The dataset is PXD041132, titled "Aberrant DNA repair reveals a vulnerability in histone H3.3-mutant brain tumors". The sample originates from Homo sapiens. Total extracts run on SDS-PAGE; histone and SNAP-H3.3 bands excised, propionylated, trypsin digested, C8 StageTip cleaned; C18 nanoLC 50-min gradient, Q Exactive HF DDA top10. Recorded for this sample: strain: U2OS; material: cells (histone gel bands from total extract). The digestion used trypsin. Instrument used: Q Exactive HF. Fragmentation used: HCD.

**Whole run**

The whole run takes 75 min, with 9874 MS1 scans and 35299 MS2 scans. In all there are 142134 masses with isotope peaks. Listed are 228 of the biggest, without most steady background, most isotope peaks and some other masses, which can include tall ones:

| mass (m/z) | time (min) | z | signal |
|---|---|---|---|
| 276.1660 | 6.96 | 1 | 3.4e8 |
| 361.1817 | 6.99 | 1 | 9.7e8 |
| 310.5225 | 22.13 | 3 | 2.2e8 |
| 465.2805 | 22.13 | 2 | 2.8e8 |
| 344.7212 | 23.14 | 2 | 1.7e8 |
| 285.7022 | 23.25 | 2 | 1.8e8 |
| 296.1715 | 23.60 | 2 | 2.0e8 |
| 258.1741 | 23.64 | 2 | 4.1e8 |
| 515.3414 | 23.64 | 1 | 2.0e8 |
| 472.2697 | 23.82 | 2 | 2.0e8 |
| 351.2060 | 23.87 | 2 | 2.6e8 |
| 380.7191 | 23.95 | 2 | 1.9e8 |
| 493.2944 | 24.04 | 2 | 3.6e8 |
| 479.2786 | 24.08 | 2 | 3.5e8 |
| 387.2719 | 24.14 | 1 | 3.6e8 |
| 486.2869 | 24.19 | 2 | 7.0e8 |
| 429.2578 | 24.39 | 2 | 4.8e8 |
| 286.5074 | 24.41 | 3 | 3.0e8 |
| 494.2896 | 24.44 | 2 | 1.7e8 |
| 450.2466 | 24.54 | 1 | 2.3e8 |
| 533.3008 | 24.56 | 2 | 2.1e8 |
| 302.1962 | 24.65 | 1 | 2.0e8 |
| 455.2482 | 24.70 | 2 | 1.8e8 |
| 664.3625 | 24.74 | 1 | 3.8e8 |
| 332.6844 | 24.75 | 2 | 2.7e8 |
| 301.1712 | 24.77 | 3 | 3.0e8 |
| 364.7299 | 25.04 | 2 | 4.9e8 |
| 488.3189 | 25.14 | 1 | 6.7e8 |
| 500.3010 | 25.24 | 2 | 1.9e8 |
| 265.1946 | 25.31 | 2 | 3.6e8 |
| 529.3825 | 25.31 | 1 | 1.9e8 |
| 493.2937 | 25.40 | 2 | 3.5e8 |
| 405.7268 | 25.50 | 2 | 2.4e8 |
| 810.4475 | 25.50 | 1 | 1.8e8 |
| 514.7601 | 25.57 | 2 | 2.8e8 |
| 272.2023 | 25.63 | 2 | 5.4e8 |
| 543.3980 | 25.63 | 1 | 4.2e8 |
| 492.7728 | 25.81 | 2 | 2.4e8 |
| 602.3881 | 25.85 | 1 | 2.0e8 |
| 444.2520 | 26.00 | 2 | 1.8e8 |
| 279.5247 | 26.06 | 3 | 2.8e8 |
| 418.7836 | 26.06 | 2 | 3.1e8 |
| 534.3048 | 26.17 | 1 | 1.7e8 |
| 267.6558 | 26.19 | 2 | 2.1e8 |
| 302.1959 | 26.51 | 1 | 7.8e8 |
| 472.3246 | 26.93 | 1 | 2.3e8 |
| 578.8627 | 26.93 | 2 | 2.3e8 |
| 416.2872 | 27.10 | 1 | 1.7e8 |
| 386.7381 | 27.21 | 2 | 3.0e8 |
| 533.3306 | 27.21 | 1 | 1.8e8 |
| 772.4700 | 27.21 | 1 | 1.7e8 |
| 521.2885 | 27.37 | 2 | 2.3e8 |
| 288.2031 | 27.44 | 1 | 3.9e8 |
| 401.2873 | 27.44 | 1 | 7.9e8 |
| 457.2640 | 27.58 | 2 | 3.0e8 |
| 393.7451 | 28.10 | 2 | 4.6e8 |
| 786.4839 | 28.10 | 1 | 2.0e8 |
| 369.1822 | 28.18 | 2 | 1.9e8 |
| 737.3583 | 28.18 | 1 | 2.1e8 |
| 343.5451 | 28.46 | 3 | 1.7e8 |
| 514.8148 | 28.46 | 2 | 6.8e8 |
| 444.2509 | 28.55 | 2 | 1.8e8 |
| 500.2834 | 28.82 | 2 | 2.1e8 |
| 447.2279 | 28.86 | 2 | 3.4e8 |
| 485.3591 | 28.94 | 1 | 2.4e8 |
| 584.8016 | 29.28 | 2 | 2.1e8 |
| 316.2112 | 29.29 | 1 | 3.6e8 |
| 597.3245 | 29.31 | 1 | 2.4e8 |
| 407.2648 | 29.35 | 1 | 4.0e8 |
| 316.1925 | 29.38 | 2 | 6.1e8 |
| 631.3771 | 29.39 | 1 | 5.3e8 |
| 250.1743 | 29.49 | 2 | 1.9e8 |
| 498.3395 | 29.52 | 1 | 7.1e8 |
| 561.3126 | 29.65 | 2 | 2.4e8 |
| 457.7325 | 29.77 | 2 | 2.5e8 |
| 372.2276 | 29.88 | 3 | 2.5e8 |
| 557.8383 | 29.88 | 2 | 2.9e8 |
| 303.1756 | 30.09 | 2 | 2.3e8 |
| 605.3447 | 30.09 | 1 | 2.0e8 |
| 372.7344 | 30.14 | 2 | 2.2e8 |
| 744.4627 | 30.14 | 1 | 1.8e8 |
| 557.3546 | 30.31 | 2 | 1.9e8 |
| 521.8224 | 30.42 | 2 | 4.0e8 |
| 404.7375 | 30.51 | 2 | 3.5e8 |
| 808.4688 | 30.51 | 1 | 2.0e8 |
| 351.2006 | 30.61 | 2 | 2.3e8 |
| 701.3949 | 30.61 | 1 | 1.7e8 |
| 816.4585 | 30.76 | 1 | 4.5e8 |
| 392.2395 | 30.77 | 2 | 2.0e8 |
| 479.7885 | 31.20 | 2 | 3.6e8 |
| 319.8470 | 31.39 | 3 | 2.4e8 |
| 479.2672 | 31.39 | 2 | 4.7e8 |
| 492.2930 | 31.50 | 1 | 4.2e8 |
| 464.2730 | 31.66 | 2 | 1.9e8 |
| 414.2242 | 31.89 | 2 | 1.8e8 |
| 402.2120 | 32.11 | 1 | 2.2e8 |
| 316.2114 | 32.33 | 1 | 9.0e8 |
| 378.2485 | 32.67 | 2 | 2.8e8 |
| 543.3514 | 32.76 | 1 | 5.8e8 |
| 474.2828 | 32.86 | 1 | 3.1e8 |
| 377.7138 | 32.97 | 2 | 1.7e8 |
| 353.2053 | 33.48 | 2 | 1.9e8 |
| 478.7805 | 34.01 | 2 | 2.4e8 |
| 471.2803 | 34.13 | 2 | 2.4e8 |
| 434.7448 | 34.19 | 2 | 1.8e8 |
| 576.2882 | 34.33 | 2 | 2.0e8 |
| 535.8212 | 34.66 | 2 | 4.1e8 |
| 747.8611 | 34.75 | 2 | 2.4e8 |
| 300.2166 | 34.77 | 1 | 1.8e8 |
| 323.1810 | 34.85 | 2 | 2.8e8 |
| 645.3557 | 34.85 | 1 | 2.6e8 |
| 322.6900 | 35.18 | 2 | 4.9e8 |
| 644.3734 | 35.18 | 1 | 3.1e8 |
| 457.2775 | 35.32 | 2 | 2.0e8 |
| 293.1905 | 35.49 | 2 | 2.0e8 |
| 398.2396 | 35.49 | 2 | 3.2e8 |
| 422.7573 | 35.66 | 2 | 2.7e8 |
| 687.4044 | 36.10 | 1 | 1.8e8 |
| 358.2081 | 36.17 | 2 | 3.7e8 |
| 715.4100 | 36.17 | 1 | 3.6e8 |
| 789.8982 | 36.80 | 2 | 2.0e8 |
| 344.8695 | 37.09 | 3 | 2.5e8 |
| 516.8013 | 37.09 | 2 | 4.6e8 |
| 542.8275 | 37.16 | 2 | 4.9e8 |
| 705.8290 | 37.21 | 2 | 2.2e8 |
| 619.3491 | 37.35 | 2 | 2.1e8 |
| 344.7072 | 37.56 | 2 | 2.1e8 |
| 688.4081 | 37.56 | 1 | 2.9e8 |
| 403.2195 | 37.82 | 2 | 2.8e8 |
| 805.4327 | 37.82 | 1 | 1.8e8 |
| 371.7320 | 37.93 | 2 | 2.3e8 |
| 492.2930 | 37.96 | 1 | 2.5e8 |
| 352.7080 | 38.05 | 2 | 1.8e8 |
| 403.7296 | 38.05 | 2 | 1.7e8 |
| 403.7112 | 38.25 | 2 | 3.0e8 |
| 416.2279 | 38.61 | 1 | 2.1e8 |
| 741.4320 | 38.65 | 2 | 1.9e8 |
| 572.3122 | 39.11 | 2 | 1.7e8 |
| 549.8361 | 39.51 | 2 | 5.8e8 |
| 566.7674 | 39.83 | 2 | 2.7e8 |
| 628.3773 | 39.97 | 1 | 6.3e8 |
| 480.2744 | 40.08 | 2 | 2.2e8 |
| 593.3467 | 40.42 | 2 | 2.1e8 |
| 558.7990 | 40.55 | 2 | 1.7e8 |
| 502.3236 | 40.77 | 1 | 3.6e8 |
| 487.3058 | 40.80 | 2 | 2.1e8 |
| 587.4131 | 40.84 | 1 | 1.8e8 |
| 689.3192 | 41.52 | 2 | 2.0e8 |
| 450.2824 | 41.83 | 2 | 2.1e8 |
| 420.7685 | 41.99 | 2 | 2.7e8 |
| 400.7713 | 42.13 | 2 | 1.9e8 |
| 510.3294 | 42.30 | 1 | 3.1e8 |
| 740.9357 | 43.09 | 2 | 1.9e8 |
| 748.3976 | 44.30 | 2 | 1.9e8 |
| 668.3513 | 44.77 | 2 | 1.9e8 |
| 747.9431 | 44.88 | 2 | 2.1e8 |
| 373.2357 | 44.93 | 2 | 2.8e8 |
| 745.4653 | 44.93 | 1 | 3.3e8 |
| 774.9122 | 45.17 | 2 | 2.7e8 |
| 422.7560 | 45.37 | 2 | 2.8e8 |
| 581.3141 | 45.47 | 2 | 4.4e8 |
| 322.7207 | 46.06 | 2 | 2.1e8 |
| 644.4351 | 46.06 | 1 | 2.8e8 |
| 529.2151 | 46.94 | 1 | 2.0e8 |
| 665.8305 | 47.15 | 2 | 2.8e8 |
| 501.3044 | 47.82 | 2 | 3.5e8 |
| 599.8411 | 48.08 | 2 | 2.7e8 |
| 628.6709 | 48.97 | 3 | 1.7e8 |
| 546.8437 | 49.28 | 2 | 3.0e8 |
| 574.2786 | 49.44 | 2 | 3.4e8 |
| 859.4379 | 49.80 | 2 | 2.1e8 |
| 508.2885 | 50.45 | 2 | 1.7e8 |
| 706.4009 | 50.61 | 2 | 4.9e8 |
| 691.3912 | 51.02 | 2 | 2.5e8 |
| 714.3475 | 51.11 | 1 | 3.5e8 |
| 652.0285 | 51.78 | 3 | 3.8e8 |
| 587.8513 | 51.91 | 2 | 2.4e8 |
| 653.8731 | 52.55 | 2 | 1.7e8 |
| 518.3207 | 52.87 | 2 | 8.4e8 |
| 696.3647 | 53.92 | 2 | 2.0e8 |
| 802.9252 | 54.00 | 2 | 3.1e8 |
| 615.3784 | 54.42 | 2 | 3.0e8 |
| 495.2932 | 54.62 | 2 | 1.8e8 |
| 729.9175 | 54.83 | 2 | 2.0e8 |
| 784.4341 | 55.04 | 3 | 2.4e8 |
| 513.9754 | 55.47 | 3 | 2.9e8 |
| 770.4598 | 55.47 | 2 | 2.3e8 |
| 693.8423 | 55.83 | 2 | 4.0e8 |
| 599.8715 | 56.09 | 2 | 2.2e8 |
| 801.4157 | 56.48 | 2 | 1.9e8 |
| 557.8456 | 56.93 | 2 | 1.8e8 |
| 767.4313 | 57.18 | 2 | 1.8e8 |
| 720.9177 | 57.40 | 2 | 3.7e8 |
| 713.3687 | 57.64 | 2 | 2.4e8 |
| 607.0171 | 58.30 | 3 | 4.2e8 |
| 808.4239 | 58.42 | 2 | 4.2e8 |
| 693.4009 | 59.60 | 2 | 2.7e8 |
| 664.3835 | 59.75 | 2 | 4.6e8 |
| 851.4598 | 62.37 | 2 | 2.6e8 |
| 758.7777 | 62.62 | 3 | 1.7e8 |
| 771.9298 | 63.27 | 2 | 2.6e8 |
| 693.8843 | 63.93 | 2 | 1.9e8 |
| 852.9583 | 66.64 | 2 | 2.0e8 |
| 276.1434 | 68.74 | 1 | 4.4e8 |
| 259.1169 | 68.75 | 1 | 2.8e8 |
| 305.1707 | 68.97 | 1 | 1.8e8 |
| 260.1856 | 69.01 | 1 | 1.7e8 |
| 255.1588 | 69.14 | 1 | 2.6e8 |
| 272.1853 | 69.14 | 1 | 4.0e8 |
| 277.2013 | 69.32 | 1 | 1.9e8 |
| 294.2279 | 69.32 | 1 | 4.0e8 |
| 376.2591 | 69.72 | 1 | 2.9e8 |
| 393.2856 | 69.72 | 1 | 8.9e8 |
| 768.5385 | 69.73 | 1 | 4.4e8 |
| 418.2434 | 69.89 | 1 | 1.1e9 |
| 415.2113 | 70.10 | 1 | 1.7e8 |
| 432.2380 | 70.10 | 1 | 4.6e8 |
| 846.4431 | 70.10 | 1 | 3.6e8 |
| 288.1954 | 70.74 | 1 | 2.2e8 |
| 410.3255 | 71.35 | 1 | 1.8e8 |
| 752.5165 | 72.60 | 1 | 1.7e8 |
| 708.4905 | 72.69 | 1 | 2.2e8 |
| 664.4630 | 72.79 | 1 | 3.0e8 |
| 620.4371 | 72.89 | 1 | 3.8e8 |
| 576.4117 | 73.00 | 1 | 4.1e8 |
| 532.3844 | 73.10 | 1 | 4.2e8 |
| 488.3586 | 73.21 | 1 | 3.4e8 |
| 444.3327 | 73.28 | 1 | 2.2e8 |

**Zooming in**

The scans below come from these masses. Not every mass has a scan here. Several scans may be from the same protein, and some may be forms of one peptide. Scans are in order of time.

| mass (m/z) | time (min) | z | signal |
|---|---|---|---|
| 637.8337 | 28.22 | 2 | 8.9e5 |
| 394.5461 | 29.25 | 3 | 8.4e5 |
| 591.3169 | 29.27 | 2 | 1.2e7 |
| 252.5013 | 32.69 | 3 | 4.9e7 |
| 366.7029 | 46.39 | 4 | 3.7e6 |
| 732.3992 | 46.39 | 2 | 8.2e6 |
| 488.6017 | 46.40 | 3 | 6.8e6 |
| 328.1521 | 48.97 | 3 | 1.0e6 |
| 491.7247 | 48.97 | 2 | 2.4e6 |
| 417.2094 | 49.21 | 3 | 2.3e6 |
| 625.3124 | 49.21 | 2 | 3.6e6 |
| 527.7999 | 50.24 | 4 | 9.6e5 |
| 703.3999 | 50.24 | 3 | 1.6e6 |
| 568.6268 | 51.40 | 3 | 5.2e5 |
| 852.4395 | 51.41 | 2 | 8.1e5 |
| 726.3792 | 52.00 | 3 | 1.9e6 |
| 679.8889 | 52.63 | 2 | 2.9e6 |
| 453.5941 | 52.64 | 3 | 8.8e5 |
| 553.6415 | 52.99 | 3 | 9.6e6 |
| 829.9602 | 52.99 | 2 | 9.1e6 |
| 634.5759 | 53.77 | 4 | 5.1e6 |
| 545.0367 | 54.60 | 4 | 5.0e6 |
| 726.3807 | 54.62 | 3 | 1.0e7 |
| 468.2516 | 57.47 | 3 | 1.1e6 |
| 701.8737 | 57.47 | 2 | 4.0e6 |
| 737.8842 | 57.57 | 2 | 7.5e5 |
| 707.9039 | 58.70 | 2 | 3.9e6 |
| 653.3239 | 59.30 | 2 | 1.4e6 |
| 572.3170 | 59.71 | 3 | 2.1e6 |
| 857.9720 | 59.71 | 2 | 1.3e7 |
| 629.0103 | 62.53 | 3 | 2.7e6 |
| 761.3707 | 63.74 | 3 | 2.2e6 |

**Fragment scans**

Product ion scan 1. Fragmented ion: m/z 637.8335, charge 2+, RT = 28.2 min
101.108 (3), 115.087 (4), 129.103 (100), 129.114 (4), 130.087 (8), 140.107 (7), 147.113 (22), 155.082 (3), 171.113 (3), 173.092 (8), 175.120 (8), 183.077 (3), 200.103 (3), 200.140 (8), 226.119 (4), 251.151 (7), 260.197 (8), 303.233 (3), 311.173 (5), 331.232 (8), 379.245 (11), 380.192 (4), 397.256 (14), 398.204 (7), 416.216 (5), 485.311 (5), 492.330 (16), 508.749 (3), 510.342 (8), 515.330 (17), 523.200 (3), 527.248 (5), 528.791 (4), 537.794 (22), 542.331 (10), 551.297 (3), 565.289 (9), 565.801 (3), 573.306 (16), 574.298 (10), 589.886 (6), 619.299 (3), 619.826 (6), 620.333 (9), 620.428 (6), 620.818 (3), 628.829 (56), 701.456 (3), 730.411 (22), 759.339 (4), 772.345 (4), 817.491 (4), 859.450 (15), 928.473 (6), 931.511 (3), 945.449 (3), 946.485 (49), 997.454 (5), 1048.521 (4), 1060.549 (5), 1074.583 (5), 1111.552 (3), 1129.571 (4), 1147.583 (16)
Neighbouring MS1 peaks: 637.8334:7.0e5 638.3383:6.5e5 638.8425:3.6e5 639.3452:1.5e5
Proposed peptide: EAKSETSGPQIK
Estimated probability: 0.99
Could also be: -
Source protein: Nuclear migration protein nudC (NUDC, Q9Y266)
Identified fragments: y1 at 147.11 | y2 at 260.20 | y4 at 485.31 | y5 at 542.33 | y7 at 730.41 | y8 at 859.45 | y9 at 946.49 | y10 at 1074.58 | y10++ at 537.79 | b4 at 416.22 | y1-H2O at 129.10 | y1-NH3 at 130.09 | y9-H2O at 928.47 | y10-H2O++ at 528.79 | b2-H2O at 183.08 | b3-H2O at 311.17 | b4-H2O at 398.20 | b5-H2O at 527.25 | b8-H2O at 772.35 | b10-H2O at 997.45 | a2 at 173.09 | p-H2O++ at 628.83 | int(GP) at 155.08 | int(AK) at 200.14 | int(PQ) at 226.12 | immonium K at 101.11

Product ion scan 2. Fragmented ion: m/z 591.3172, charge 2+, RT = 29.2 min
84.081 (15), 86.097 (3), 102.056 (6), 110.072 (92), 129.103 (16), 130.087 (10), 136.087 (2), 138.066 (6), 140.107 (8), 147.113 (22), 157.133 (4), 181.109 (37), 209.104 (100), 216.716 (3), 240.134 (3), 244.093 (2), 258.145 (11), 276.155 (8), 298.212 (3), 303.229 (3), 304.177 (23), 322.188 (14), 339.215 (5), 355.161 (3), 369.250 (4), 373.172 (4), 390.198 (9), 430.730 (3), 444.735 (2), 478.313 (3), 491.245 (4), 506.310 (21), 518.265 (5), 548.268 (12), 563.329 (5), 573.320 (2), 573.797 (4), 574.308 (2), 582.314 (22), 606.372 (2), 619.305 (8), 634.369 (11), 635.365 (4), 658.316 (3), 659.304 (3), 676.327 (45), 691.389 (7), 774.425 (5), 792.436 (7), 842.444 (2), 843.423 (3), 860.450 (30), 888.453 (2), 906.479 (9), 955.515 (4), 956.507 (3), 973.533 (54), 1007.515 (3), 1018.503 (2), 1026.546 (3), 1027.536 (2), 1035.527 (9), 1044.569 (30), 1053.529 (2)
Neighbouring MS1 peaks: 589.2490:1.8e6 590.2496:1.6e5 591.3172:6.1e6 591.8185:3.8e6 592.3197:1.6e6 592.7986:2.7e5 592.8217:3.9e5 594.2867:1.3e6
Proposed peptide: HALK[+56.0262]GAGTNEK
Estimated probability: 0.90
Could also be: -
Source protein: Annexin A5 (ANXA5, P08758)
Identified fragments: y1 at 147.11 | y2 at 276.16 | y3 at 390.20 | y4 at 491.25 | y5 at 548.27 | y6 at 619.31 | y7 at 676.33 | y8 at 860.45 | y8++ at 430.73 | y9 at 973.53 | y10 at 1044.57 | b2 at 209.10 | b3 at 322.19 | b4 at 506.31 | b5 at 563.33 | b6 at 634.37 | b7 at 691.39 | b8 at 792.44 | b9 at 906.48 | b10 at 1035.53 | b10++ at 518.27 | y1-H2O at 129.10 | y1-NH3 at 130.09 | y2-H2O at 258.15 | y3-NH3 at 373.17 | y7-H2O at 658.32 | y7-NH3 at 659.30 | y8-H2O at 842.44 | y8-NH3 at 843.42 | y9-H2O at 955.52 | y9-NH3 at 956.51 | y10-NH3 at 1027.54 | b3-H2O at 304.18 | b8-H2O at 774.43 | b9-H2O++ at 444.74 | b10-NH3 at 1018.50 | a2 at 181.11 | a4 at 478.31 | a6 at 606.37 | p-H2O++ at 582.31 | int(NE) at 244.09 | int(LK[+56.0262]) at 298.21 | int(ALK[+56.0262]) at 369.25 | immonium K-NH3 at 84.08 | immonium L/I at 86.10 | immonium E at 102.06 | immonium H at 110.07

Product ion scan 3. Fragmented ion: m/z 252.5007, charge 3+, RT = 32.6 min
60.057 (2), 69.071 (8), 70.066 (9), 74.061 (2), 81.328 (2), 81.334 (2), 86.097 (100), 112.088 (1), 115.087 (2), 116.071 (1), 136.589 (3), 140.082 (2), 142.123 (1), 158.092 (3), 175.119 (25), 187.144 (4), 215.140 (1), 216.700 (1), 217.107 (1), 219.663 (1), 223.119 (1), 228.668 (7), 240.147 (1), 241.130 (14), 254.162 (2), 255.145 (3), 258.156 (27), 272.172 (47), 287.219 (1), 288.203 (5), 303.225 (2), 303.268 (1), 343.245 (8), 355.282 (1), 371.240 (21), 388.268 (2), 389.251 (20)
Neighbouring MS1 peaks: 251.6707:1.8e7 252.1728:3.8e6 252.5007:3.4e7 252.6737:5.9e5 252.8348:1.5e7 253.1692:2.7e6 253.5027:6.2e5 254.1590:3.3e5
Proposed peptide: KKGGPLR
Estimated probability: 0.80
Could also be: -
Source protein: WD repeat-containing protein 55 (WDR55, Q9H6Y2), if the peptide is right
Identified fragments: y1 at 175.12 | y2 at 288.20 | b4 at 371.24 | y1-NH3 at 158.09 | a4 at 343.25 | immonium P at 70.07 | immonium L/I at 86.10 | immonium R-NH3 at 112.09

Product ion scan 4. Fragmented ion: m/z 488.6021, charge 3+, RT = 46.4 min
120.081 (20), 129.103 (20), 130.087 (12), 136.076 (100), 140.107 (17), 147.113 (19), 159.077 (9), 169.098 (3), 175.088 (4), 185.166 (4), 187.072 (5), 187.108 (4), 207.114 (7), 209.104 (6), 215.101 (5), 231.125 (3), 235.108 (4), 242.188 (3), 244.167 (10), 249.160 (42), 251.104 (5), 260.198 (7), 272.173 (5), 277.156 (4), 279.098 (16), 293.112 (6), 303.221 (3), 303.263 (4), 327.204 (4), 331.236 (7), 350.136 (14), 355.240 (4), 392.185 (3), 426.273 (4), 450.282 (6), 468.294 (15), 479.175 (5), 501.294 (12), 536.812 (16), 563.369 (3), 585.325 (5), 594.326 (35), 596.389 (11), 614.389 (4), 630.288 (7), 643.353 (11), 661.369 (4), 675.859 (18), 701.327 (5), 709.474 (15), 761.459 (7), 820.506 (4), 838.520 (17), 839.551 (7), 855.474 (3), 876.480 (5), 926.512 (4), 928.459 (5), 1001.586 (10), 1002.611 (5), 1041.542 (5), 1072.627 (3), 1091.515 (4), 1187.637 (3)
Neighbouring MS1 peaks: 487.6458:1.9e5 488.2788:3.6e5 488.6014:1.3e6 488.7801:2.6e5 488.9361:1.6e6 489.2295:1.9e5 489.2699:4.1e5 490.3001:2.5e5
Proposed peptide: LYDAYELKHALK
Estimated probability: 0.99
Could also be: -
Source protein: Annexin A5 (ANXA5, P08758)
Identified fragments: y1 at 147.11 | y2 at 260.20 | y3 at 331.24 | y4 at 468.29 | y5 at 596.39 | y6 at 709.47 | y6++ at 355.24 | y7 at 838.52 | y8 at 1001.59 | y8++ at 501.29 | y9 at 1072.63 | y9++ at 536.81 | y10 at 1187.64 | y10++ at 594.33 | y11++ at 675.86 | b2 at 277.16 | b3 at 392.19 | y1-H2O at 129.10 | y1-NH3 at 130.09 | y2-H2O at 242.19 | y4-H2O at 450.28 | y7-H2O at 820.51 | y10-H2O++ at 585.33 | a2 at 249.16 | int(DA-CO) at 159.08 | int(DA) at 187.07 | int(AY-CO) at 207.11 | int(HA) at 209.10 | int(AY) at 235.11 | int(YD-CO) at 251.10 | int(YD) at 279.10 | int(YE) at 293.11 | int(YDA) at 350.14 | immonium Y at 136.08

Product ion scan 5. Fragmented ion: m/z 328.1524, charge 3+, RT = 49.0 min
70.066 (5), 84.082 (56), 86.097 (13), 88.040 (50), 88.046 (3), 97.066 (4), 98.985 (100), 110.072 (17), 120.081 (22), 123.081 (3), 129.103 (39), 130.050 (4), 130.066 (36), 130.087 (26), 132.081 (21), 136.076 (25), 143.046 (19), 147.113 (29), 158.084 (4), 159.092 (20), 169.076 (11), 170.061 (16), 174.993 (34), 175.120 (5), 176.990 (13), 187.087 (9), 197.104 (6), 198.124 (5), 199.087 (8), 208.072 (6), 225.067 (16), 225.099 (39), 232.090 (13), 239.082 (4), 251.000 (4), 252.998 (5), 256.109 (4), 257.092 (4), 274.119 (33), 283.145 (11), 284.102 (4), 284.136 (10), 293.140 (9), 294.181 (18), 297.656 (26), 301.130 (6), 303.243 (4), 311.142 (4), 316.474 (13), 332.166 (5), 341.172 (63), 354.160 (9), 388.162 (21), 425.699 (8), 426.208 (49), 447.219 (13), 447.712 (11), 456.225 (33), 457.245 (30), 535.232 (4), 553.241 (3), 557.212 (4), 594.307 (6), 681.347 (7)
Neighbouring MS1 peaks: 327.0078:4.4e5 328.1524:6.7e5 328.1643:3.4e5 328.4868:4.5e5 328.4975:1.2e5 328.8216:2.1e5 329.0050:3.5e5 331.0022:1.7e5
Proposed peptide: DWSHYFK
Estimated probability: 0.99
Could also be: -
Source protein: Keratin, type I cytoskeletal 18 (KRT18, P05783) (or a close relative)
Identified fragments: y1 at 147.11 | y2 at 294.18 | y3 at 457.25 | y4 at 594.31 | y4++ at 297.66 | y5++ at 341.17 | y1-H2O at 129.10 | y1-NH3 at 130.09 | y5-H2O++ at 332.17 | y6-NH3++ at 425.70 | b2-H2O at 284.10 | a1 at 88.04 | a2 at 274.12 | int(SHY) at 388.16 | int(SHYF) at 535.23 | immonium K-NH3 at 84.08 | immonium H at 110.07 | immonium F at 120.08 | immonium Y at 136.08 | immonium W at 159.09

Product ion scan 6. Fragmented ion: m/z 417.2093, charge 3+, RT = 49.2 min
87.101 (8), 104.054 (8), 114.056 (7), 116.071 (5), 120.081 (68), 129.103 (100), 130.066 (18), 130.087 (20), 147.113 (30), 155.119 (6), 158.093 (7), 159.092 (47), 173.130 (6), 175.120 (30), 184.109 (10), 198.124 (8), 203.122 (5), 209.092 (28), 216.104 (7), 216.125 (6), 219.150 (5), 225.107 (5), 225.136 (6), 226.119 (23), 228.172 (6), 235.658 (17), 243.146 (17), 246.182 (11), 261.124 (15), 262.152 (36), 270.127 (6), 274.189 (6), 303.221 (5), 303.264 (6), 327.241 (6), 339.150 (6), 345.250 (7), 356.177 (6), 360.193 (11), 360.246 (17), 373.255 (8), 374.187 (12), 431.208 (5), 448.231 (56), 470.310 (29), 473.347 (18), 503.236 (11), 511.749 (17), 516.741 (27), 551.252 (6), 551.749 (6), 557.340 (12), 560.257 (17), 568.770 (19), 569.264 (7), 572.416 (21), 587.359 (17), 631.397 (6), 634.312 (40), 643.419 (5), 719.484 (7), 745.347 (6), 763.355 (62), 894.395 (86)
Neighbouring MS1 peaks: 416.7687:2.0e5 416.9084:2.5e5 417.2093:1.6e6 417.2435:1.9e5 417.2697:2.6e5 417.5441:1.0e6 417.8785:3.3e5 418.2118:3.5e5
Proposed peptide: INKMEWWSR
Estimated probability: 0.99
Could also be: -
Source protein: Nuclear migration protein nudC (NUDC, Q9Y266)
Identified fragments: y1 at 175.12 | y2 at 262.15 | y3 at 448.23 | y4 at 634.31 | y5 at 763.36 | y6 at 894.40 | y7++ at 511.75 | y8++ at 568.77 | y1-NH3 at 158.09 | y3-NH3 at 431.21 | y3-NH3++ at 216.10 | y5-H2O at 745.35 | y7-NH3++ at 503.24 | y8-NH3++ at 560.26 | int(NKM) at 374.19 | immonium M at 104.05 | immonium W at 159.09

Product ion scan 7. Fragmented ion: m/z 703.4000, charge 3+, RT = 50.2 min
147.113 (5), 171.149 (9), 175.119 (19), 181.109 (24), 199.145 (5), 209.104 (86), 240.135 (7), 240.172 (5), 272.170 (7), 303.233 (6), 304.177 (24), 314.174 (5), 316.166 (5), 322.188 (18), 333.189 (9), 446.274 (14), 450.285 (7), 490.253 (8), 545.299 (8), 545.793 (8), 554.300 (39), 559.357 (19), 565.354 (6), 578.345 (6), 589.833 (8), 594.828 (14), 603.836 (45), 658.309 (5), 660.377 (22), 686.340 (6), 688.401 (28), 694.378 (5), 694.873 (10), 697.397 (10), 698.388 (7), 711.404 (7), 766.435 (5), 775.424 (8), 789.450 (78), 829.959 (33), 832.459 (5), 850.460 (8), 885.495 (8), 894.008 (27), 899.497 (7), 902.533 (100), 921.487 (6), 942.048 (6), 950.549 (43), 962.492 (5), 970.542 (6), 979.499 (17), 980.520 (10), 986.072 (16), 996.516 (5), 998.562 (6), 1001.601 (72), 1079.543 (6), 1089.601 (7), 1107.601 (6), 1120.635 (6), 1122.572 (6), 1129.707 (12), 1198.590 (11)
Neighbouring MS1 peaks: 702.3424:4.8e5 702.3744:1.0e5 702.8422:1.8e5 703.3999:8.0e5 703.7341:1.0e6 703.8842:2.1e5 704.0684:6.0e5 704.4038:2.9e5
Against scan 2, this peptide measures about 926.56 Da heavier. Shared peaks include scan 2's b2 and b3. Shifted by that mass, divided by the ion's charge: that scan's y8++ to 894.01 (y17++ here).
Proposed peptide: HALKGAGTNEKVLTEIIASR
Estimated probability: 0.99
Could also be: -
Source protein: Annexin A5 (ANXA5, P08758)
Identified fragments: y1 at 175.12 | y3 at 333.19 | y4 at 446.27 | y5 at 559.36 | y6 at 688.40 | y7 at 789.45 | y8 at 902.53 | y9 at 1001.60 | y10 at 1129.71 | y10++ at 565.35 | y16++ at 829.96 | y17++ at 894.01 | y18++ at 950.55 | y19++ at 986.07 | b2 at 209.10 | b3 at 322.19 | b4 at 450.29 | b6 at 578.35 | b9 at 850.46 | b10 at 979.50 | b10++ at 490.25 | b11 at 1107.60 | b11++ at 554.30 | b12++ at 603.84 | b13++ at 660.38 | b15++ at 775.42 | y3-NH3 at 316.17 | b3-H2O at 304.18 | b11-H2O++ at 545.30 | b12-H2O++ at 594.83 | a2 at 181.11 | p-H2O+++ at 697.40

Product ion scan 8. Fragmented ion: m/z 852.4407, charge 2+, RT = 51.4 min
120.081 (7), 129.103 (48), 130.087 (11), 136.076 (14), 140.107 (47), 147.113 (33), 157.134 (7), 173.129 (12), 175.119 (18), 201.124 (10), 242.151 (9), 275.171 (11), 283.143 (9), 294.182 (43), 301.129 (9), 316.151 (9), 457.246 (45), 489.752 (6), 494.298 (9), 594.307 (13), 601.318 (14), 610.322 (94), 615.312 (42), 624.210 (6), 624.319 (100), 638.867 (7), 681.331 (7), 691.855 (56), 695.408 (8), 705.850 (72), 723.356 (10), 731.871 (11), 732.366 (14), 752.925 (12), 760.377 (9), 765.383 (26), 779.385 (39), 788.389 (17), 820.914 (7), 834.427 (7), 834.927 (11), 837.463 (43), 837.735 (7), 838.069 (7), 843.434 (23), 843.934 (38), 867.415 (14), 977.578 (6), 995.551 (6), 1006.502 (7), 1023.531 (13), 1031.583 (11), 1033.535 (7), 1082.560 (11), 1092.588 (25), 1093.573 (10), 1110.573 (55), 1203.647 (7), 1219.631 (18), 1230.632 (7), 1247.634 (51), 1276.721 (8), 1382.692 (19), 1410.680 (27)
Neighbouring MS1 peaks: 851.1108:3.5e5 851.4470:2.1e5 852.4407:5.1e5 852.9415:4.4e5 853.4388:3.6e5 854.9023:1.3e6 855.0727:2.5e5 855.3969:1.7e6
Relative to scan 5, the neutral mass is about 721.43 Da heavier. The peaks in common include scan 5's y1, y2, y3 and y4.
Proposed peptide: K[+56.0262]GPQVRDWSHYFK
Estimated probability: 0.85
Could also be: -
Source protein: Keratin, type I cytoskeletal 18 (KRT18, P05783) (or a close relative)
Identified fragments: y1 at 147.11 | y2 at 294.18 | y3 at 457.25 | y4 at 594.31 | y5 at 681.33 | y6 at 867.42 | y11++ at 731.87 | y12++ at 760.38 | b2 at 242.15 | b7 at 837.46 | b8 at 1023.53 | b9 at 1110.57 | b10 at 1247.63 | b10++ at 624.32 | b11 at 1410.68 | b11++ at 705.85 | b12++ at 779.39 | y1-H2O at 129.10 | y1-NH3 at 130.09 | y11-NH3++ at 723.36 | b8-NH3 at 1006.50 | b10-H2O++ at 615.31 | a1 at 157.13 | a8 at 995.55 | a10 at 1219.63 | a11 at 1382.69 | p-H2O++ at 843.43 | p-NH3++ at 843.93 | int(GPQ) at 283.14 | int(HY) at 301.13 | immonium F at 120.08 | immonium Y at 136.08 | y11++ M+1 at 732.37

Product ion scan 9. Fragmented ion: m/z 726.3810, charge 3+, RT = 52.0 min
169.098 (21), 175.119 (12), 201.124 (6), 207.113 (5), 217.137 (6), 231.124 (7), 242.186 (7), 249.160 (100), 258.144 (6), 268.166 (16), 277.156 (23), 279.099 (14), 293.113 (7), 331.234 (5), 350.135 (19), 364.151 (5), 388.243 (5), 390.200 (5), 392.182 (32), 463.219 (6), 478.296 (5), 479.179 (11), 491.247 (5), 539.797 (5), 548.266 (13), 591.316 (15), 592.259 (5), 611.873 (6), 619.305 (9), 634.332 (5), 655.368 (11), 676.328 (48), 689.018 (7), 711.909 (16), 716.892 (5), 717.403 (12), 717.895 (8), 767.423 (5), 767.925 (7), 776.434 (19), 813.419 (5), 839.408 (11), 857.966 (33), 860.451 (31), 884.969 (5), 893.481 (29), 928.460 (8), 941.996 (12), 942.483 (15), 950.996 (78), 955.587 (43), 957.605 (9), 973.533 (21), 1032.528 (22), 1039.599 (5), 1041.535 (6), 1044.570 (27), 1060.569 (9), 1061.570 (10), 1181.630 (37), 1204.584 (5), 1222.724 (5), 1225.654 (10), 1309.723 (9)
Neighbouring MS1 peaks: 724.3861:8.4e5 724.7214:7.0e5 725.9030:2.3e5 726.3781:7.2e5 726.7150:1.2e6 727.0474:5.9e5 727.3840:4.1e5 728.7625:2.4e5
Relative to scan 2, the neutral mass is about 995.50 Da heavier. The peaks in common include scan 2's y3, y4, y5, y6, y7, y8, y9 and y10.
Proposed peptide: LYDAYELKHALK[+56.0262]GAGTNEK
Estimated probability: 0.90
Could also be: -
Source protein: Annexin A5 (ANXA5, P08758)
Identified fragments: y3 at 390.20 | y4 at 491.25 | y5 at 548.27 | y6 at 619.31 | y7 at 676.33 | y8 at 860.45 | y9 at 973.53 | y10 at 1044.57 | y11 at 1181.63 | y11++ at 591.32 | y12 at 1309.72 | y12++ at 655.37 | y13++ at 711.91 | y14++ at 776.43 | y15++ at 857.97 | y16++ at 893.48 | y17++ at 951.00 | y17+++ at 634.33 | y18++ at 1032.53 | b2 at 277.16 | b3 at 392.18 | b4 at 463.22 | y2-H2O at 258.14 | y14-H2O++ at 767.42 | y16-NH3++ at 884.97 | y17-H2O++ at 942.00 | b17-H2O++ at 942.48 | a2 at 249.16 | int(LK) at 242.19 | int(YD) at 279.10 | int(YE) at 293.11 | int(YDA) at 350.14 | int(AYE) at 364.15 | int(DAYE) at 479.18 | y14-H2O++ M+1 at 767.93

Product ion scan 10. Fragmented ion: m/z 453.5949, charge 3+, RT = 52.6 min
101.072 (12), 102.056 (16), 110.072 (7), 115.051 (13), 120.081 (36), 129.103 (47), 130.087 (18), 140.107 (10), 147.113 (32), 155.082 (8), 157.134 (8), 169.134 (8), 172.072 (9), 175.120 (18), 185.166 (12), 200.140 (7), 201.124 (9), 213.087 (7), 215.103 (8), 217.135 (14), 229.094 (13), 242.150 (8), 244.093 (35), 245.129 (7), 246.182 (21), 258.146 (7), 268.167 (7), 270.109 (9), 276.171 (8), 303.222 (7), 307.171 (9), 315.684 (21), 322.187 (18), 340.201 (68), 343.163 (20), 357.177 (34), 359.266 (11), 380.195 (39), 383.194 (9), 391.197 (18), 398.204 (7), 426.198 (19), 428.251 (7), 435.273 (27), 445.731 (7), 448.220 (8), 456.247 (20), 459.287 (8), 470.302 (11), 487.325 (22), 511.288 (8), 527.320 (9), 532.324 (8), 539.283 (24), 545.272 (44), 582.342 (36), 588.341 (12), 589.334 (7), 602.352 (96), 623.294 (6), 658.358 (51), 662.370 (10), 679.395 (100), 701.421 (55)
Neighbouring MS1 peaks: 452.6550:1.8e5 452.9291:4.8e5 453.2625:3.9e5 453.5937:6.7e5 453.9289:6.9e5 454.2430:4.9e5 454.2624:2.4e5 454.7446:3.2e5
Proposed peptide: FKDPGLVDQLVK
Estimated probability: 0.99
Could also be: -
Source protein: Serine--tRNA ligase, cytoplasmic (SARS1, P49591)
Identified fragments: y1 at 147.11 | y2 at 246.18 | y3 at 359.27 | y4 at 487.33 | y5 at 602.35 | y6 at 701.42 | b2 at 276.17 | b3 at 391.20 | b5 at 545.27 | b6 at 658.36 | y1-H2O at 129.10 | y1-NH3 at 130.09 | y4-NH3 at 470.30 | int(PGL) at 268.17 | int(DPG) at 270.11 | int(VDQ) at 343.16 | int(DQL) at 357.18 | int(DPGL) at 383.19 | int(KDPG) at 398.20 | int(LVDQ) at 456.25 | immonium Q at 101.07 | immonium F at 120.08

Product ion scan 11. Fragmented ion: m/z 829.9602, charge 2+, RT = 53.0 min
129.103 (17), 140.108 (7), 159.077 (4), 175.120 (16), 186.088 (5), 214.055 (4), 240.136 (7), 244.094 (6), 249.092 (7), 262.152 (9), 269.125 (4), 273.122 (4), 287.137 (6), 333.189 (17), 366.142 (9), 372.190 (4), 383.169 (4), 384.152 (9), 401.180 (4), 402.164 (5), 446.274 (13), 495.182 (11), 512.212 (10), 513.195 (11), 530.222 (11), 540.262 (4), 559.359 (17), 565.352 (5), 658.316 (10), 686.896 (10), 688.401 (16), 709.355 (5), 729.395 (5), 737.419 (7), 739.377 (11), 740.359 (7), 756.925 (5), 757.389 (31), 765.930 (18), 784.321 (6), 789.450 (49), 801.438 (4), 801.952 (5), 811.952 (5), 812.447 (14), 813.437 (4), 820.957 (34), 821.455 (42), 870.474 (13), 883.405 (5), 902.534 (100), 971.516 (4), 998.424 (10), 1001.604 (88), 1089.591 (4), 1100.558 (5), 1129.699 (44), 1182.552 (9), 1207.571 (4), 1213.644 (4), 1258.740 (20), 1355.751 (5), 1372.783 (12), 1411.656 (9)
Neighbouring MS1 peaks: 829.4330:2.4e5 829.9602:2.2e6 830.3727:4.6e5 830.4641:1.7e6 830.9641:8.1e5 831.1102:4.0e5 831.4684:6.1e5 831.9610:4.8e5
Against scan 7, this peptide measures about 449.27 Da lighter. The peaks in common include scan 7's y4, y5, y6, y7, y8, y9, y10 and y10++. Shifted by that mass: scan 7's b9 to 401.18 (b5 here), b10 to 530.22 (b6 here), b11 to 658.32 (b7 here).
Proposed peptide: GAGTNEKVLTEIIASR
Estimated probability: 0.99
Could also be: -
Source protein: Annexin A5 (ANXA5, P08758)
Identified fragments: y1 at 175.12 | y2 at 262.15 | y3 at 333.19 | y4 at 446.27 | y5 at 559.36 | y6 at 688.40 | y7 at 789.45 | y8 at 902.53 | y9 at 1001.60 | y10 at 1129.70 | y10++ at 565.35 | y11 at 1258.74 | y12 at 1372.78 | y12++ at 686.90 | y13++ at 737.42 | y14++ at 765.93 | b3 at 186.09 | b4 at 287.14 | b5 at 401.18 | b6 at 530.22 | b7 at 658.32 | b8 at 757.39 | b9 at 870.47 | b10 at 971.52 | b11 at 1100.56 | b12 at 1213.64 | y12-NH3 at 1355.75 | y14-H2O++ at 756.93 | b4-H2O at 269.13 | b5-H2O at 383.17 | b5-NH3 at 384.15 | b6-H2O at 512.21 | b6-NH3 at 513.20 | b8-H2O at 739.38 | b8-NH3 at 740.36 | a8 at 729.40 | p-H2O++ at 820.96 | int(GT) at 159.08 | int(NE) at 244.09 | int(GTN) at 273.12 | int(NEK) at 372.19 | int(GTNE) at 402.16 | p-H2O++ M+1 at 821.46

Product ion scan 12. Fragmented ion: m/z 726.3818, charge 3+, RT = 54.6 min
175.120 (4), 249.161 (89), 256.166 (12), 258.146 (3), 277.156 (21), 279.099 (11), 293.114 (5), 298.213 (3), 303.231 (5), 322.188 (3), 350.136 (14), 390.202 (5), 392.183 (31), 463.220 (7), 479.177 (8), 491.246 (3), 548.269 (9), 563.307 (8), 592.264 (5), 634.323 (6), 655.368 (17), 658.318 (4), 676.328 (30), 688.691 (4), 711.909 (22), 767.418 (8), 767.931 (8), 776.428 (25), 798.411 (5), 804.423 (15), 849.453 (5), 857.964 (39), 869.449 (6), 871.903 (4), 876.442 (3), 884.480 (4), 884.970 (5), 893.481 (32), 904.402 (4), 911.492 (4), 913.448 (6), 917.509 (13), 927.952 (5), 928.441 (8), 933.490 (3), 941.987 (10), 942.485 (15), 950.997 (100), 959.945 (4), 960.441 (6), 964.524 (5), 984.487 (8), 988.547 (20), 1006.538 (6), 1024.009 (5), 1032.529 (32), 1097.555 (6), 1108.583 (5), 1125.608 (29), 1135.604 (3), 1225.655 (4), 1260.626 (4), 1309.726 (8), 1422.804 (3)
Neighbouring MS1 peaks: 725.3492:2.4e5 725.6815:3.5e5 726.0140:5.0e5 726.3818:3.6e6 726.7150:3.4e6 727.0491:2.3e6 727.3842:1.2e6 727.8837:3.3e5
The same precursor as scan 9, but 3 min later. A modification may sit on another residue here, which would move the fragments between the two sites. Recurring here: scan 9's y12, y12++, y13++, y14++, y15++, y16++, y17++ and y18++.
Proposed peptide: LYDAYELK[+56.0262]HALKGAGTNEK
Estimated probability: 0.90
Could also be: -
Source protein: Annexin A5 (ANXA5, P08758)
Identified fragments: y3 at 390.20 | y4 at 491.25 | y5 at 548.27 | y7 at 676.33 | y8 at 804.42 | y9 at 917.51 | y10 at 988.55 | y11 at 1125.61 | y11++ at 563.31 | y12 at 1309.73 | y12++ at 655.37 | y13 at 1422.80 | y13++ at 711.91 | y14++ at 776.43 | y15++ at 857.96 | y16++ at 893.48 | y17++ at 951.00 | y18++ at 1032.53 | y18+++ at 688.69 | b2 at 277.16 | b3 at 392.18 | b4 at 463.22 | b10 at 1260.63 | y2-H2O at 258.15 | y7-H2O at 658.32 | y11-NH3 at 1108.58 | y14-H2O++ at 767.42 | y15-NH3++ at 849.45 | y16-H2O++ at 884.48 | y16-NH3++ at 884.97 | y17-H2O++ at 941.99 | y18-NH3++ at 1024.01 | b17-H2O++ at 942.49 | a2 at 249.16 | int(YD) at 279.10 | int(YE) at 293.11 | int(LK[+56.0262]) at 298.21 | int(K[+56.0262]H) at 322.19 | int(YDA) at 350.14 | int(DAYE) at 479.18

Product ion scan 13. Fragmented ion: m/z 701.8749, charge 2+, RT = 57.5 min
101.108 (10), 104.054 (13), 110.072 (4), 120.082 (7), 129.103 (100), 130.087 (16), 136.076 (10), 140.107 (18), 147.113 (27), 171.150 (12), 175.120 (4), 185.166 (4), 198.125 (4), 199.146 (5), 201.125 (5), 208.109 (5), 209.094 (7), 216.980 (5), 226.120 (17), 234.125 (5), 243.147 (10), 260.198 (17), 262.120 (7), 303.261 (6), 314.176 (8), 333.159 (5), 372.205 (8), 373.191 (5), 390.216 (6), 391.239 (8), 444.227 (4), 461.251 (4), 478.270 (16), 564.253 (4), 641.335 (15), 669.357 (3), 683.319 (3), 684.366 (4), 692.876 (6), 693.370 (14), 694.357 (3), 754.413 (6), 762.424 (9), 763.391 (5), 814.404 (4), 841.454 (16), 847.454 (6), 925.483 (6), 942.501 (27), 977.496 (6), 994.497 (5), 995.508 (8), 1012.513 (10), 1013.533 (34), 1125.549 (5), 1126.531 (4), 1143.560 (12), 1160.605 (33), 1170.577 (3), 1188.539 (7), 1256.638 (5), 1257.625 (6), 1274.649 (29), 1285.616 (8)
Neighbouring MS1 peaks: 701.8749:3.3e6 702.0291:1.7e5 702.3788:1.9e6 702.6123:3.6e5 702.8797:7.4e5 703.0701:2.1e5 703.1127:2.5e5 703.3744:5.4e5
Proposed peptide: KNFATSLYSMIK
Estimated probability: 0.99
Could also be: -
Source protein: Annexin A5 (ANXA5, P08758)
Identified fragments: y1 at 147.11 | y2 at 260.20 | y3 at 391.24 | y4 at 478.27 | y5 at 641.34 | y6 at 754.41 | y7 at 841.45 | y8 at 942.50 | y9 at 1013.53 | y10 at 1160.61 | y11 at 1274.65 | b2 at 243.15 | b3 at 390.22 | b4 at 461.25 | b7 at 762.42 | b8 at 925.48 | b9 at 1012.51 | b10 at 1143.56 | b11 at 1256.64 | y1-H2O at 129.10 | y1-NH3 at 130.09 | y11-NH3 at 1257.63 | b2-NH3 at 226.12 | b3-H2O at 372.21 | b3-NH3 at 373.19 | b4-NH3 at 444.23 | b9-H2O at 994.50 | b10-H2O at 1125.55 | b10-NH3 at 1126.53 | a1 at 101.11 | p-H2O++ at 692.88 | p-NH3++ at 693.37 | int(SL) at 201.13 | int(NF-CO) at 234.13 | int(NF) at 262.12 | int(NFA) at 333.16 | immonium M at 104.05 | immonium F at 120.08 | immonium Y at 136.08

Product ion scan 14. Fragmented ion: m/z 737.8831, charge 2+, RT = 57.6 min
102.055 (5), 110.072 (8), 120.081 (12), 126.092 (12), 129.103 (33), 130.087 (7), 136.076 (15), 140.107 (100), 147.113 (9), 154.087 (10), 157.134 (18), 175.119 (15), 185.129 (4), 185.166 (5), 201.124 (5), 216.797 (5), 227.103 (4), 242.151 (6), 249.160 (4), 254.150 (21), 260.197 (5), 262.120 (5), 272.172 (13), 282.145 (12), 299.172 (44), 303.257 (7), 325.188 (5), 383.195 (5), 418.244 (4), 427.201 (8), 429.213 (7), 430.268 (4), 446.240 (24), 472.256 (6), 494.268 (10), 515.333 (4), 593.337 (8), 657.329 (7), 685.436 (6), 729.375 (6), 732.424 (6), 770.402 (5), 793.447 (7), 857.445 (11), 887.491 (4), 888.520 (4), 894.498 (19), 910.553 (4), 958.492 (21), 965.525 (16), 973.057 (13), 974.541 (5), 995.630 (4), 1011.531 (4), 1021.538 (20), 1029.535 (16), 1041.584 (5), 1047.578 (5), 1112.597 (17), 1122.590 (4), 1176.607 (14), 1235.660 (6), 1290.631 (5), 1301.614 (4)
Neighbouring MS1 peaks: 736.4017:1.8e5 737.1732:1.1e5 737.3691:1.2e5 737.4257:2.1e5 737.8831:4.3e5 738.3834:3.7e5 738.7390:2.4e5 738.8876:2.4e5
Proposed peptide: K[+56.0262]NFATSLYSM[+15.9949]IK
Estimated probability: 0.90
Could also be: -
Source protein: Annexin A5 (ANXA5, P08758)
Identified fragments: y1 at 147.11 | y2 at 260.20 | y4 at 494.27 | y5 at 657.33 | y7 at 857.45 | y8 at 958.49 | y9 at 1029.54 | y10 at 1176.61 | y11 at 1290.63 | b2 at 299.17 | b3 at 446.24 | y1-H2O at 129.10 | y1-NH3 at 130.09 | y4-CH4SO at 430.27 | y7-CH4SO at 793.45 | y8-CH4SO at 894.50 | y9-H2O at 1011.53 | y10-CH4SO at 1112.60 | b2-NH3 at 282.15 | b3-NH3 at 429.21 | a1 at 157.13 | a3 at 418.24 | p-NH3++ at 729.38 | immonium F at 120.08 | immonium Y at 136.08

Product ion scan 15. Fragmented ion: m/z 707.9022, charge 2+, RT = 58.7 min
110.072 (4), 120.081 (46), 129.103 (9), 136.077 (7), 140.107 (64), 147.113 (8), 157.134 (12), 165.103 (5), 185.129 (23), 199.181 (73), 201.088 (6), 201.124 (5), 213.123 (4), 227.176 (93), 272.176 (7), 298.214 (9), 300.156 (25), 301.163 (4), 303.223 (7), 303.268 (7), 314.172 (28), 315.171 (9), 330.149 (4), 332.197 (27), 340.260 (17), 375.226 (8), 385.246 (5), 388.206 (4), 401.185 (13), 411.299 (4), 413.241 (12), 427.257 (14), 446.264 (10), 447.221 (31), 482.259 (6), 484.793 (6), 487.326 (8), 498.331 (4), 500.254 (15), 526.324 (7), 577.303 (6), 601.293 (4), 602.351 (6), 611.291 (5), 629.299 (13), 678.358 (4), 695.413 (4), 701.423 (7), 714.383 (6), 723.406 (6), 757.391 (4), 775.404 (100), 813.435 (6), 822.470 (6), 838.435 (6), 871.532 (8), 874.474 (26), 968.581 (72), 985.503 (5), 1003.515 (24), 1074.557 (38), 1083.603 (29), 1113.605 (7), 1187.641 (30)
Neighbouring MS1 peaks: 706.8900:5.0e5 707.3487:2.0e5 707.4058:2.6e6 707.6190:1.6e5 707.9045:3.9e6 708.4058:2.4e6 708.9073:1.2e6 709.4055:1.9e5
Against scan 10, the neutral mass is about 56.03 Da heavier. Recurring here: scan 10's y1, y4, y5 and y6. Moved by the same mass: scan 10's b2 to 332.20, b3 to 447.22, b5 to 601.29, b6 to 714.38.
Proposed peptide: FK[+56.0262]DPGLVDQLVK
Estimated probability: 0.90
Could also be: -
Source protein: Serine--tRNA ligase, cytoplasmic (SARS1, P49591)
Identified fragments: y1 at 147.11 | y4 at 487.33 | y5 at 602.35 | y6 at 701.42 | y8 at 871.53 | y9 at 968.58 | y9++ at 484.79 | y10 at 1083.60 | b2 at 332.20 | b3 at 447.22 | b5 at 601.29 | b6 at 714.38 | y1-H2O at 129.10 | y8-H2O++ at 427.26 | b2-NH3 at 315.17 | int(PGLVD) at 482.26 | immonium F at 120.08

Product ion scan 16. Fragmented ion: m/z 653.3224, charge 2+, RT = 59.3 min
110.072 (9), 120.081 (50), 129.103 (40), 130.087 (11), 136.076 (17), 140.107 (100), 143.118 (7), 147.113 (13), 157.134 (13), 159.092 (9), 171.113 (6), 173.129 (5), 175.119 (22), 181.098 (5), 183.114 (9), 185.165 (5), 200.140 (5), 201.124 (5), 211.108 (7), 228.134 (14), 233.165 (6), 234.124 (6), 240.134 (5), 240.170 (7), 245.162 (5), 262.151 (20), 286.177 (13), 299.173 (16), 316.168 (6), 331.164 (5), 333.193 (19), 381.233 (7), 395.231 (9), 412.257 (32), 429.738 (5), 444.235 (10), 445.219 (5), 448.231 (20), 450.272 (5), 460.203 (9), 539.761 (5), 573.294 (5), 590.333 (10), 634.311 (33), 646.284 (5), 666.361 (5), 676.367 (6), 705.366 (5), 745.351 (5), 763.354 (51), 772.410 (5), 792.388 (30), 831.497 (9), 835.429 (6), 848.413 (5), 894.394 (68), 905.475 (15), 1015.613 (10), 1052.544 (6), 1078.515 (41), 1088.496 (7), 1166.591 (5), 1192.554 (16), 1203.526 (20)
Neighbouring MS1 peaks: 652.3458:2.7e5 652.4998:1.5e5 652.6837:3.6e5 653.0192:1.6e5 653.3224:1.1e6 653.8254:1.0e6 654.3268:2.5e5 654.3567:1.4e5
Against scan 6, the neutral mass is about 56.02 Da heavier. Shared peaks include that scan's y1, y2, y3, y4, y5 and y6. Moved by the same mass, divided by the ion's charge: that scan's y7++ to 539.76.
Proposed peptide: INK[+56.0262]MEWWSR
Estimated probability: 0.90
Could also be: -
Source protein: Nuclear migration protein nudC (NUDC, Q9Y266)
Identified fragments: y1 at 175.12 | y2 at 262.15 | y3 at 448.23 | y4 at 634.31 | y5 at 763.35 | y6 at 894.39 | y7 at 1078.52 | y7++ at 539.76 | y8 at 1192.55 | b2 at 228.13 | b3 at 412.26 | b2-NH3 at 211.11 | b3-NH3 at 395.23 | a2 at 200.14 | immonium W at 159.09

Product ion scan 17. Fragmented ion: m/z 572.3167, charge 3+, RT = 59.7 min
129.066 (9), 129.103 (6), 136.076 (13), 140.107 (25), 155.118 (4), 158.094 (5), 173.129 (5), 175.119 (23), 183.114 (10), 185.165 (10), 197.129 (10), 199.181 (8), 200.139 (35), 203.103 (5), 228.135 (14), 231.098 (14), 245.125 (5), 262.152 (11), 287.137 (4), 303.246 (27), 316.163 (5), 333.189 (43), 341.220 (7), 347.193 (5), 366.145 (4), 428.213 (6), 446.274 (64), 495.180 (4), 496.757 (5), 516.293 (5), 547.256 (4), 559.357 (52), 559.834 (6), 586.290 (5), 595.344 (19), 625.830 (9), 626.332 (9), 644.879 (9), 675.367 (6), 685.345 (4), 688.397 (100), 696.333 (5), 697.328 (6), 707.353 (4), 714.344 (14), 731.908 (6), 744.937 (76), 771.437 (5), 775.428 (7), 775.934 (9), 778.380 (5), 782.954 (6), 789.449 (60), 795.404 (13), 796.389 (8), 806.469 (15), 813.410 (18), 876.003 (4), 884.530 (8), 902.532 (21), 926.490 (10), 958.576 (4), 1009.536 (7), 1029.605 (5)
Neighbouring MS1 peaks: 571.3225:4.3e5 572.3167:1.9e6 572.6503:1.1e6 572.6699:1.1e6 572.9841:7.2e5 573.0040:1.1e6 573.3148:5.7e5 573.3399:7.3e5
Against scan 11, the neutral mass is about 56.02 Da heavier. Recurring here: that scan's y1, y2, y3, y4, y5, y6, y7 and y8. Shifted by that mass: that scan's b7 to 714.34, b8 to 813.41, b9 to 926.49.
Proposed peptide: GAGTNEK[+56.0262]VLTEIIASR
Estimated probability: 0.90
Could also be: -
Source protein: Annexin A5 (ANXA5, P08758)
Identified fragments: y1 at 175.12 | y2 at 262.15 | y3 at 333.19 | y4 at 446.27 | y5 at 559.36 | y6 at 688.40 | y7 at 789.45 | y8 at 902.53 | b2 at 129.07 | b4 at 287.14 | b7 at 714.34 | b8 at 813.41 | b9 at 926.49 | y2-NH3 at 245.13 | y3-NH3 at 316.16 | y7-H2O at 771.44 | y8-H2O at 884.53 | b7-H2O at 696.33 | b8-H2O at 795.40 | b8-NH3 at 796.39 | b10-H2O at 1009.54 | b12-H2O++ at 626.33 | a3 at 158.09 | int(TE-CO) at 203.10 | int(TE) at 231.10 | int(NEK[+56.0262]) at 428.21

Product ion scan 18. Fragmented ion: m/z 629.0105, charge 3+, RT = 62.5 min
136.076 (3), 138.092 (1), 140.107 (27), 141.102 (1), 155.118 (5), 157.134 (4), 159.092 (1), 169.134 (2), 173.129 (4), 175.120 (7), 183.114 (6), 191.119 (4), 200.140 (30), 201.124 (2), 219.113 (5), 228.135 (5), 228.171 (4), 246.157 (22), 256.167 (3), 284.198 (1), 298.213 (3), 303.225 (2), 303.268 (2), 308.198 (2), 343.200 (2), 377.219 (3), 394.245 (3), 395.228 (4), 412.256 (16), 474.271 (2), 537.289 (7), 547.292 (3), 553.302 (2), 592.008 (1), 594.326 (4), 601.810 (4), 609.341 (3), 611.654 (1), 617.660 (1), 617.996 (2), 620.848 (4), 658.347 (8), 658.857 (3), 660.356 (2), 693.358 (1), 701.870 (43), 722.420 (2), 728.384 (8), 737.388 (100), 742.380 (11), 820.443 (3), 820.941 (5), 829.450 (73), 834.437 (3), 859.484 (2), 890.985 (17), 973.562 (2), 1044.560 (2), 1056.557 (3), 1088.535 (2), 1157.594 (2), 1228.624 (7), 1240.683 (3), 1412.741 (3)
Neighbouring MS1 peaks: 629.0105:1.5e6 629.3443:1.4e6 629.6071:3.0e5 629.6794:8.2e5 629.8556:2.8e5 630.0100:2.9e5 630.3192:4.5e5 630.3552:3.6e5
Proposed peptide: NLK[+56.0262]ASLENSLREVEAR
Estimated probability: 0.90
Could also be: -
Source protein: Keratin, type I cytoskeletal 18 (KRT18, P05783) (or a close relative)
Identified fragments: y1 at 175.12 | y2 at 246.16 | y4 at 474.27 | y9++ at 537.29 | y10++ at 601.81 | y12++ at 701.87 | y13++ at 737.39 | y14++ at 829.45 | b2 at 228.14 | b3 at 412.26 | b14++ at 820.44 | y6-NH3 at 742.38 | y12-NH3++ at 693.36 | y13-H2O++ at 728.38 | y14-NH3++ at 820.94 | b3-H2O at 394.25 | b3-NH3 at 395.23 | b5-NH3 at 553.30 | a2 at 200.14 | int(SL-CO) at 173.13 | int(SL-H2O) at 183.11 | int(SL) at 201.12 | int(K[+56.0262]A-CO) at 228.17 | int(K[+56.0262]A) at 256.17 | int(LK[+56.0262]) at 298.21 | int(K[+56.0262]AS) at 343.20

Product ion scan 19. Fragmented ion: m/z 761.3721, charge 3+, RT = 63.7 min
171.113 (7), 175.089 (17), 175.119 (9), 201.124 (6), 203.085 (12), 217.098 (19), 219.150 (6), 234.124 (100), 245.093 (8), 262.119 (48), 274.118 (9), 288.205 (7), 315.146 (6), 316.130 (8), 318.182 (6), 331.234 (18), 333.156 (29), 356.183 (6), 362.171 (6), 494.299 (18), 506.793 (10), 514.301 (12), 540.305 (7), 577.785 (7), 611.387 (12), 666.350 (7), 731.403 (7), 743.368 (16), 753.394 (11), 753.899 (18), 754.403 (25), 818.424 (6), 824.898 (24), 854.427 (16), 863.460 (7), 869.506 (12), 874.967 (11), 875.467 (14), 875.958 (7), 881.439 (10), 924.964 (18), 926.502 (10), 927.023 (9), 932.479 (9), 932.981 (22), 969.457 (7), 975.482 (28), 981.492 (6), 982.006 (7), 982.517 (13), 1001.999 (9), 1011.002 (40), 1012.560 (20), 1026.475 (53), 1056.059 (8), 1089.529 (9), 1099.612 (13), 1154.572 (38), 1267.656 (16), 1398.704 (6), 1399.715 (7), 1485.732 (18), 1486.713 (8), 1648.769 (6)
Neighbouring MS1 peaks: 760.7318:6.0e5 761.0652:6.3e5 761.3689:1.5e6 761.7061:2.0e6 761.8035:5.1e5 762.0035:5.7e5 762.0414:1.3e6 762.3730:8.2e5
Proposed peptide: NFATSLYSMIKGDTSGDYK[+56.0262]K
Estimated probability: 0.85
Could also be: -
Source protein: Annexin A5 (ANXA5, P08758)
Identified fragments: y2 at 331.23 | y3 at 494.30 | y5 at 666.35 | y7 at 854.43 | y8 at 969.46 | y9 at 1026.48 | y10 at 1154.57 | y10++ at 577.79 | y11 at 1267.66 | y12 at 1398.70 | y13 at 1485.73 | y13++ at 743.37 | y14++ at 824.90 | y15++ at 881.44 | y16++ at 924.96 | y17++ at 975.48 | y18++ at 1011.00 | b2 at 262.12 | b3 at 333.16 | y18-H2O++ at 1002.00 | b2-NH3 at 245.09 | b3-H2O at 315.15 | b3-NH3 at 316.13 | a2 at 234.12 | int(SL) at 201.12 | y12 M+1 at 1399.72

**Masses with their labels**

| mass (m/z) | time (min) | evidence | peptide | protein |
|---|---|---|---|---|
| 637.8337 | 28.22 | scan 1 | EAKSETSGPQIK | NUDC |
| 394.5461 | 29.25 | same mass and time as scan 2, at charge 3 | HALK[+56.0262]GAGTNEK | ANXA5 |
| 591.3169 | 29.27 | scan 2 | HALK[+56.0262]GAGTNEK | ANXA5 |
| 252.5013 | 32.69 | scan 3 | KKGGPLR (uncertain) | WDR55, if the peptide is right |
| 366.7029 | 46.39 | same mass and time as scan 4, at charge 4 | LYDAYELKHALK | ANXA5 |
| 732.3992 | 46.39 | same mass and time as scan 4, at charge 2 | LYDAYELKHALK | ANXA5 |
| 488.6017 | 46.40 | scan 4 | LYDAYELKHALK | ANXA5 |
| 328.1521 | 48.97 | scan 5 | DWSHYFK | KRT18 (or a close relative) |
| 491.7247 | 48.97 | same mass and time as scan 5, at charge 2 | DWSHYFK | KRT18 (or a close relative) |
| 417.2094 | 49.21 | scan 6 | INKMEWWSR | NUDC |
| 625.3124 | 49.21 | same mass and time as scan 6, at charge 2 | INKMEWWSR | NUDC |
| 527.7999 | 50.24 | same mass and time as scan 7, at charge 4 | HALKGAGTNEKVLTEIIASR | ANXA5 |
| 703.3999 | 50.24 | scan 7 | HALKGAGTNEKVLTEIIASR | ANXA5 |
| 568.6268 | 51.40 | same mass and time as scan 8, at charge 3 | K[+56.0262]GPQVRDWSHYFK | KRT18 (or a close relative) |
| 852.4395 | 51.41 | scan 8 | K[+56.0262]GPQVRDWSHYFK | KRT18 (or a close relative) |
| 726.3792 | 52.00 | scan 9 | LYDAYELKHALK[+56.0262]GAGTNEK | ANXA5 |
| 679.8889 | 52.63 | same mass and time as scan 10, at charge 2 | FKDPGLVDQLVK | SARS1 |
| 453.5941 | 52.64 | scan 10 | FKDPGLVDQLVK | SARS1 |
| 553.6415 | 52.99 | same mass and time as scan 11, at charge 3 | GAGTNEKVLTEIIASR | ANXA5 |
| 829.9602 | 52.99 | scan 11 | GAGTNEKVLTEIIASR | ANXA5 |
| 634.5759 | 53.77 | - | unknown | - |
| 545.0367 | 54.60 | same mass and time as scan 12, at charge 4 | LYDAYELK[+56.0262]HALKGAGTNEK | ANXA5 |
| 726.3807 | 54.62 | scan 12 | LYDAYELK[+56.0262]HALKGAGTNEK | ANXA5 |
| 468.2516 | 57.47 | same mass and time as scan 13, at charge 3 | KNFATSLYSMIK | ANXA5 |
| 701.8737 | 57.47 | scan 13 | KNFATSLYSMIK | ANXA5 |
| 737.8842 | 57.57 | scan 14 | K[+56.0262]NFATSLYSM[+15.9949]IK | ANXA5 |
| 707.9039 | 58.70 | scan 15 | FK[+56.0262]DPGLVDQLVK | SARS1 |
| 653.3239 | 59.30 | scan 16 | INK[+56.0262]MEWWSR | NUDC |
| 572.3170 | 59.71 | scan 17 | GAGTNEK[+56.0262]VLTEIIASR | ANXA5 |
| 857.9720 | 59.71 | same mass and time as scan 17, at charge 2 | GAGTNEK[+56.0262]VLTEIIASR | ANXA5 |
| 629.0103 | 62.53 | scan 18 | NLK[+56.0262]ASLENSLREVEAR | KRT18 (or a close relative) |
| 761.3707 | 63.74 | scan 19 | NFATSLYSMIKGDTSGDYK[+56.0262]K | ANXA5 |

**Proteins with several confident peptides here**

- Scans 1, 6 and 16: 2 peptides of Nuclear migration protein nudC (NUDC, Q9Y266). These scans cover residues 94-105 and 248-256 of its 331 residues.
- Scans 2, 4, 7, 9, 11, 12, 13, 14, 17 and 19: 7 peptides of Annexin A5 (ANXA5, P08758). These scans cover residues 90-117 and 290-310 of its 320 residues.
- Scans 5, 8 and 18: 3 peptides of Keratin, type I cytoskeletal 18 (KRT18, P05783). These scans cover residues 119-131 and 315-330 of its 430 residues.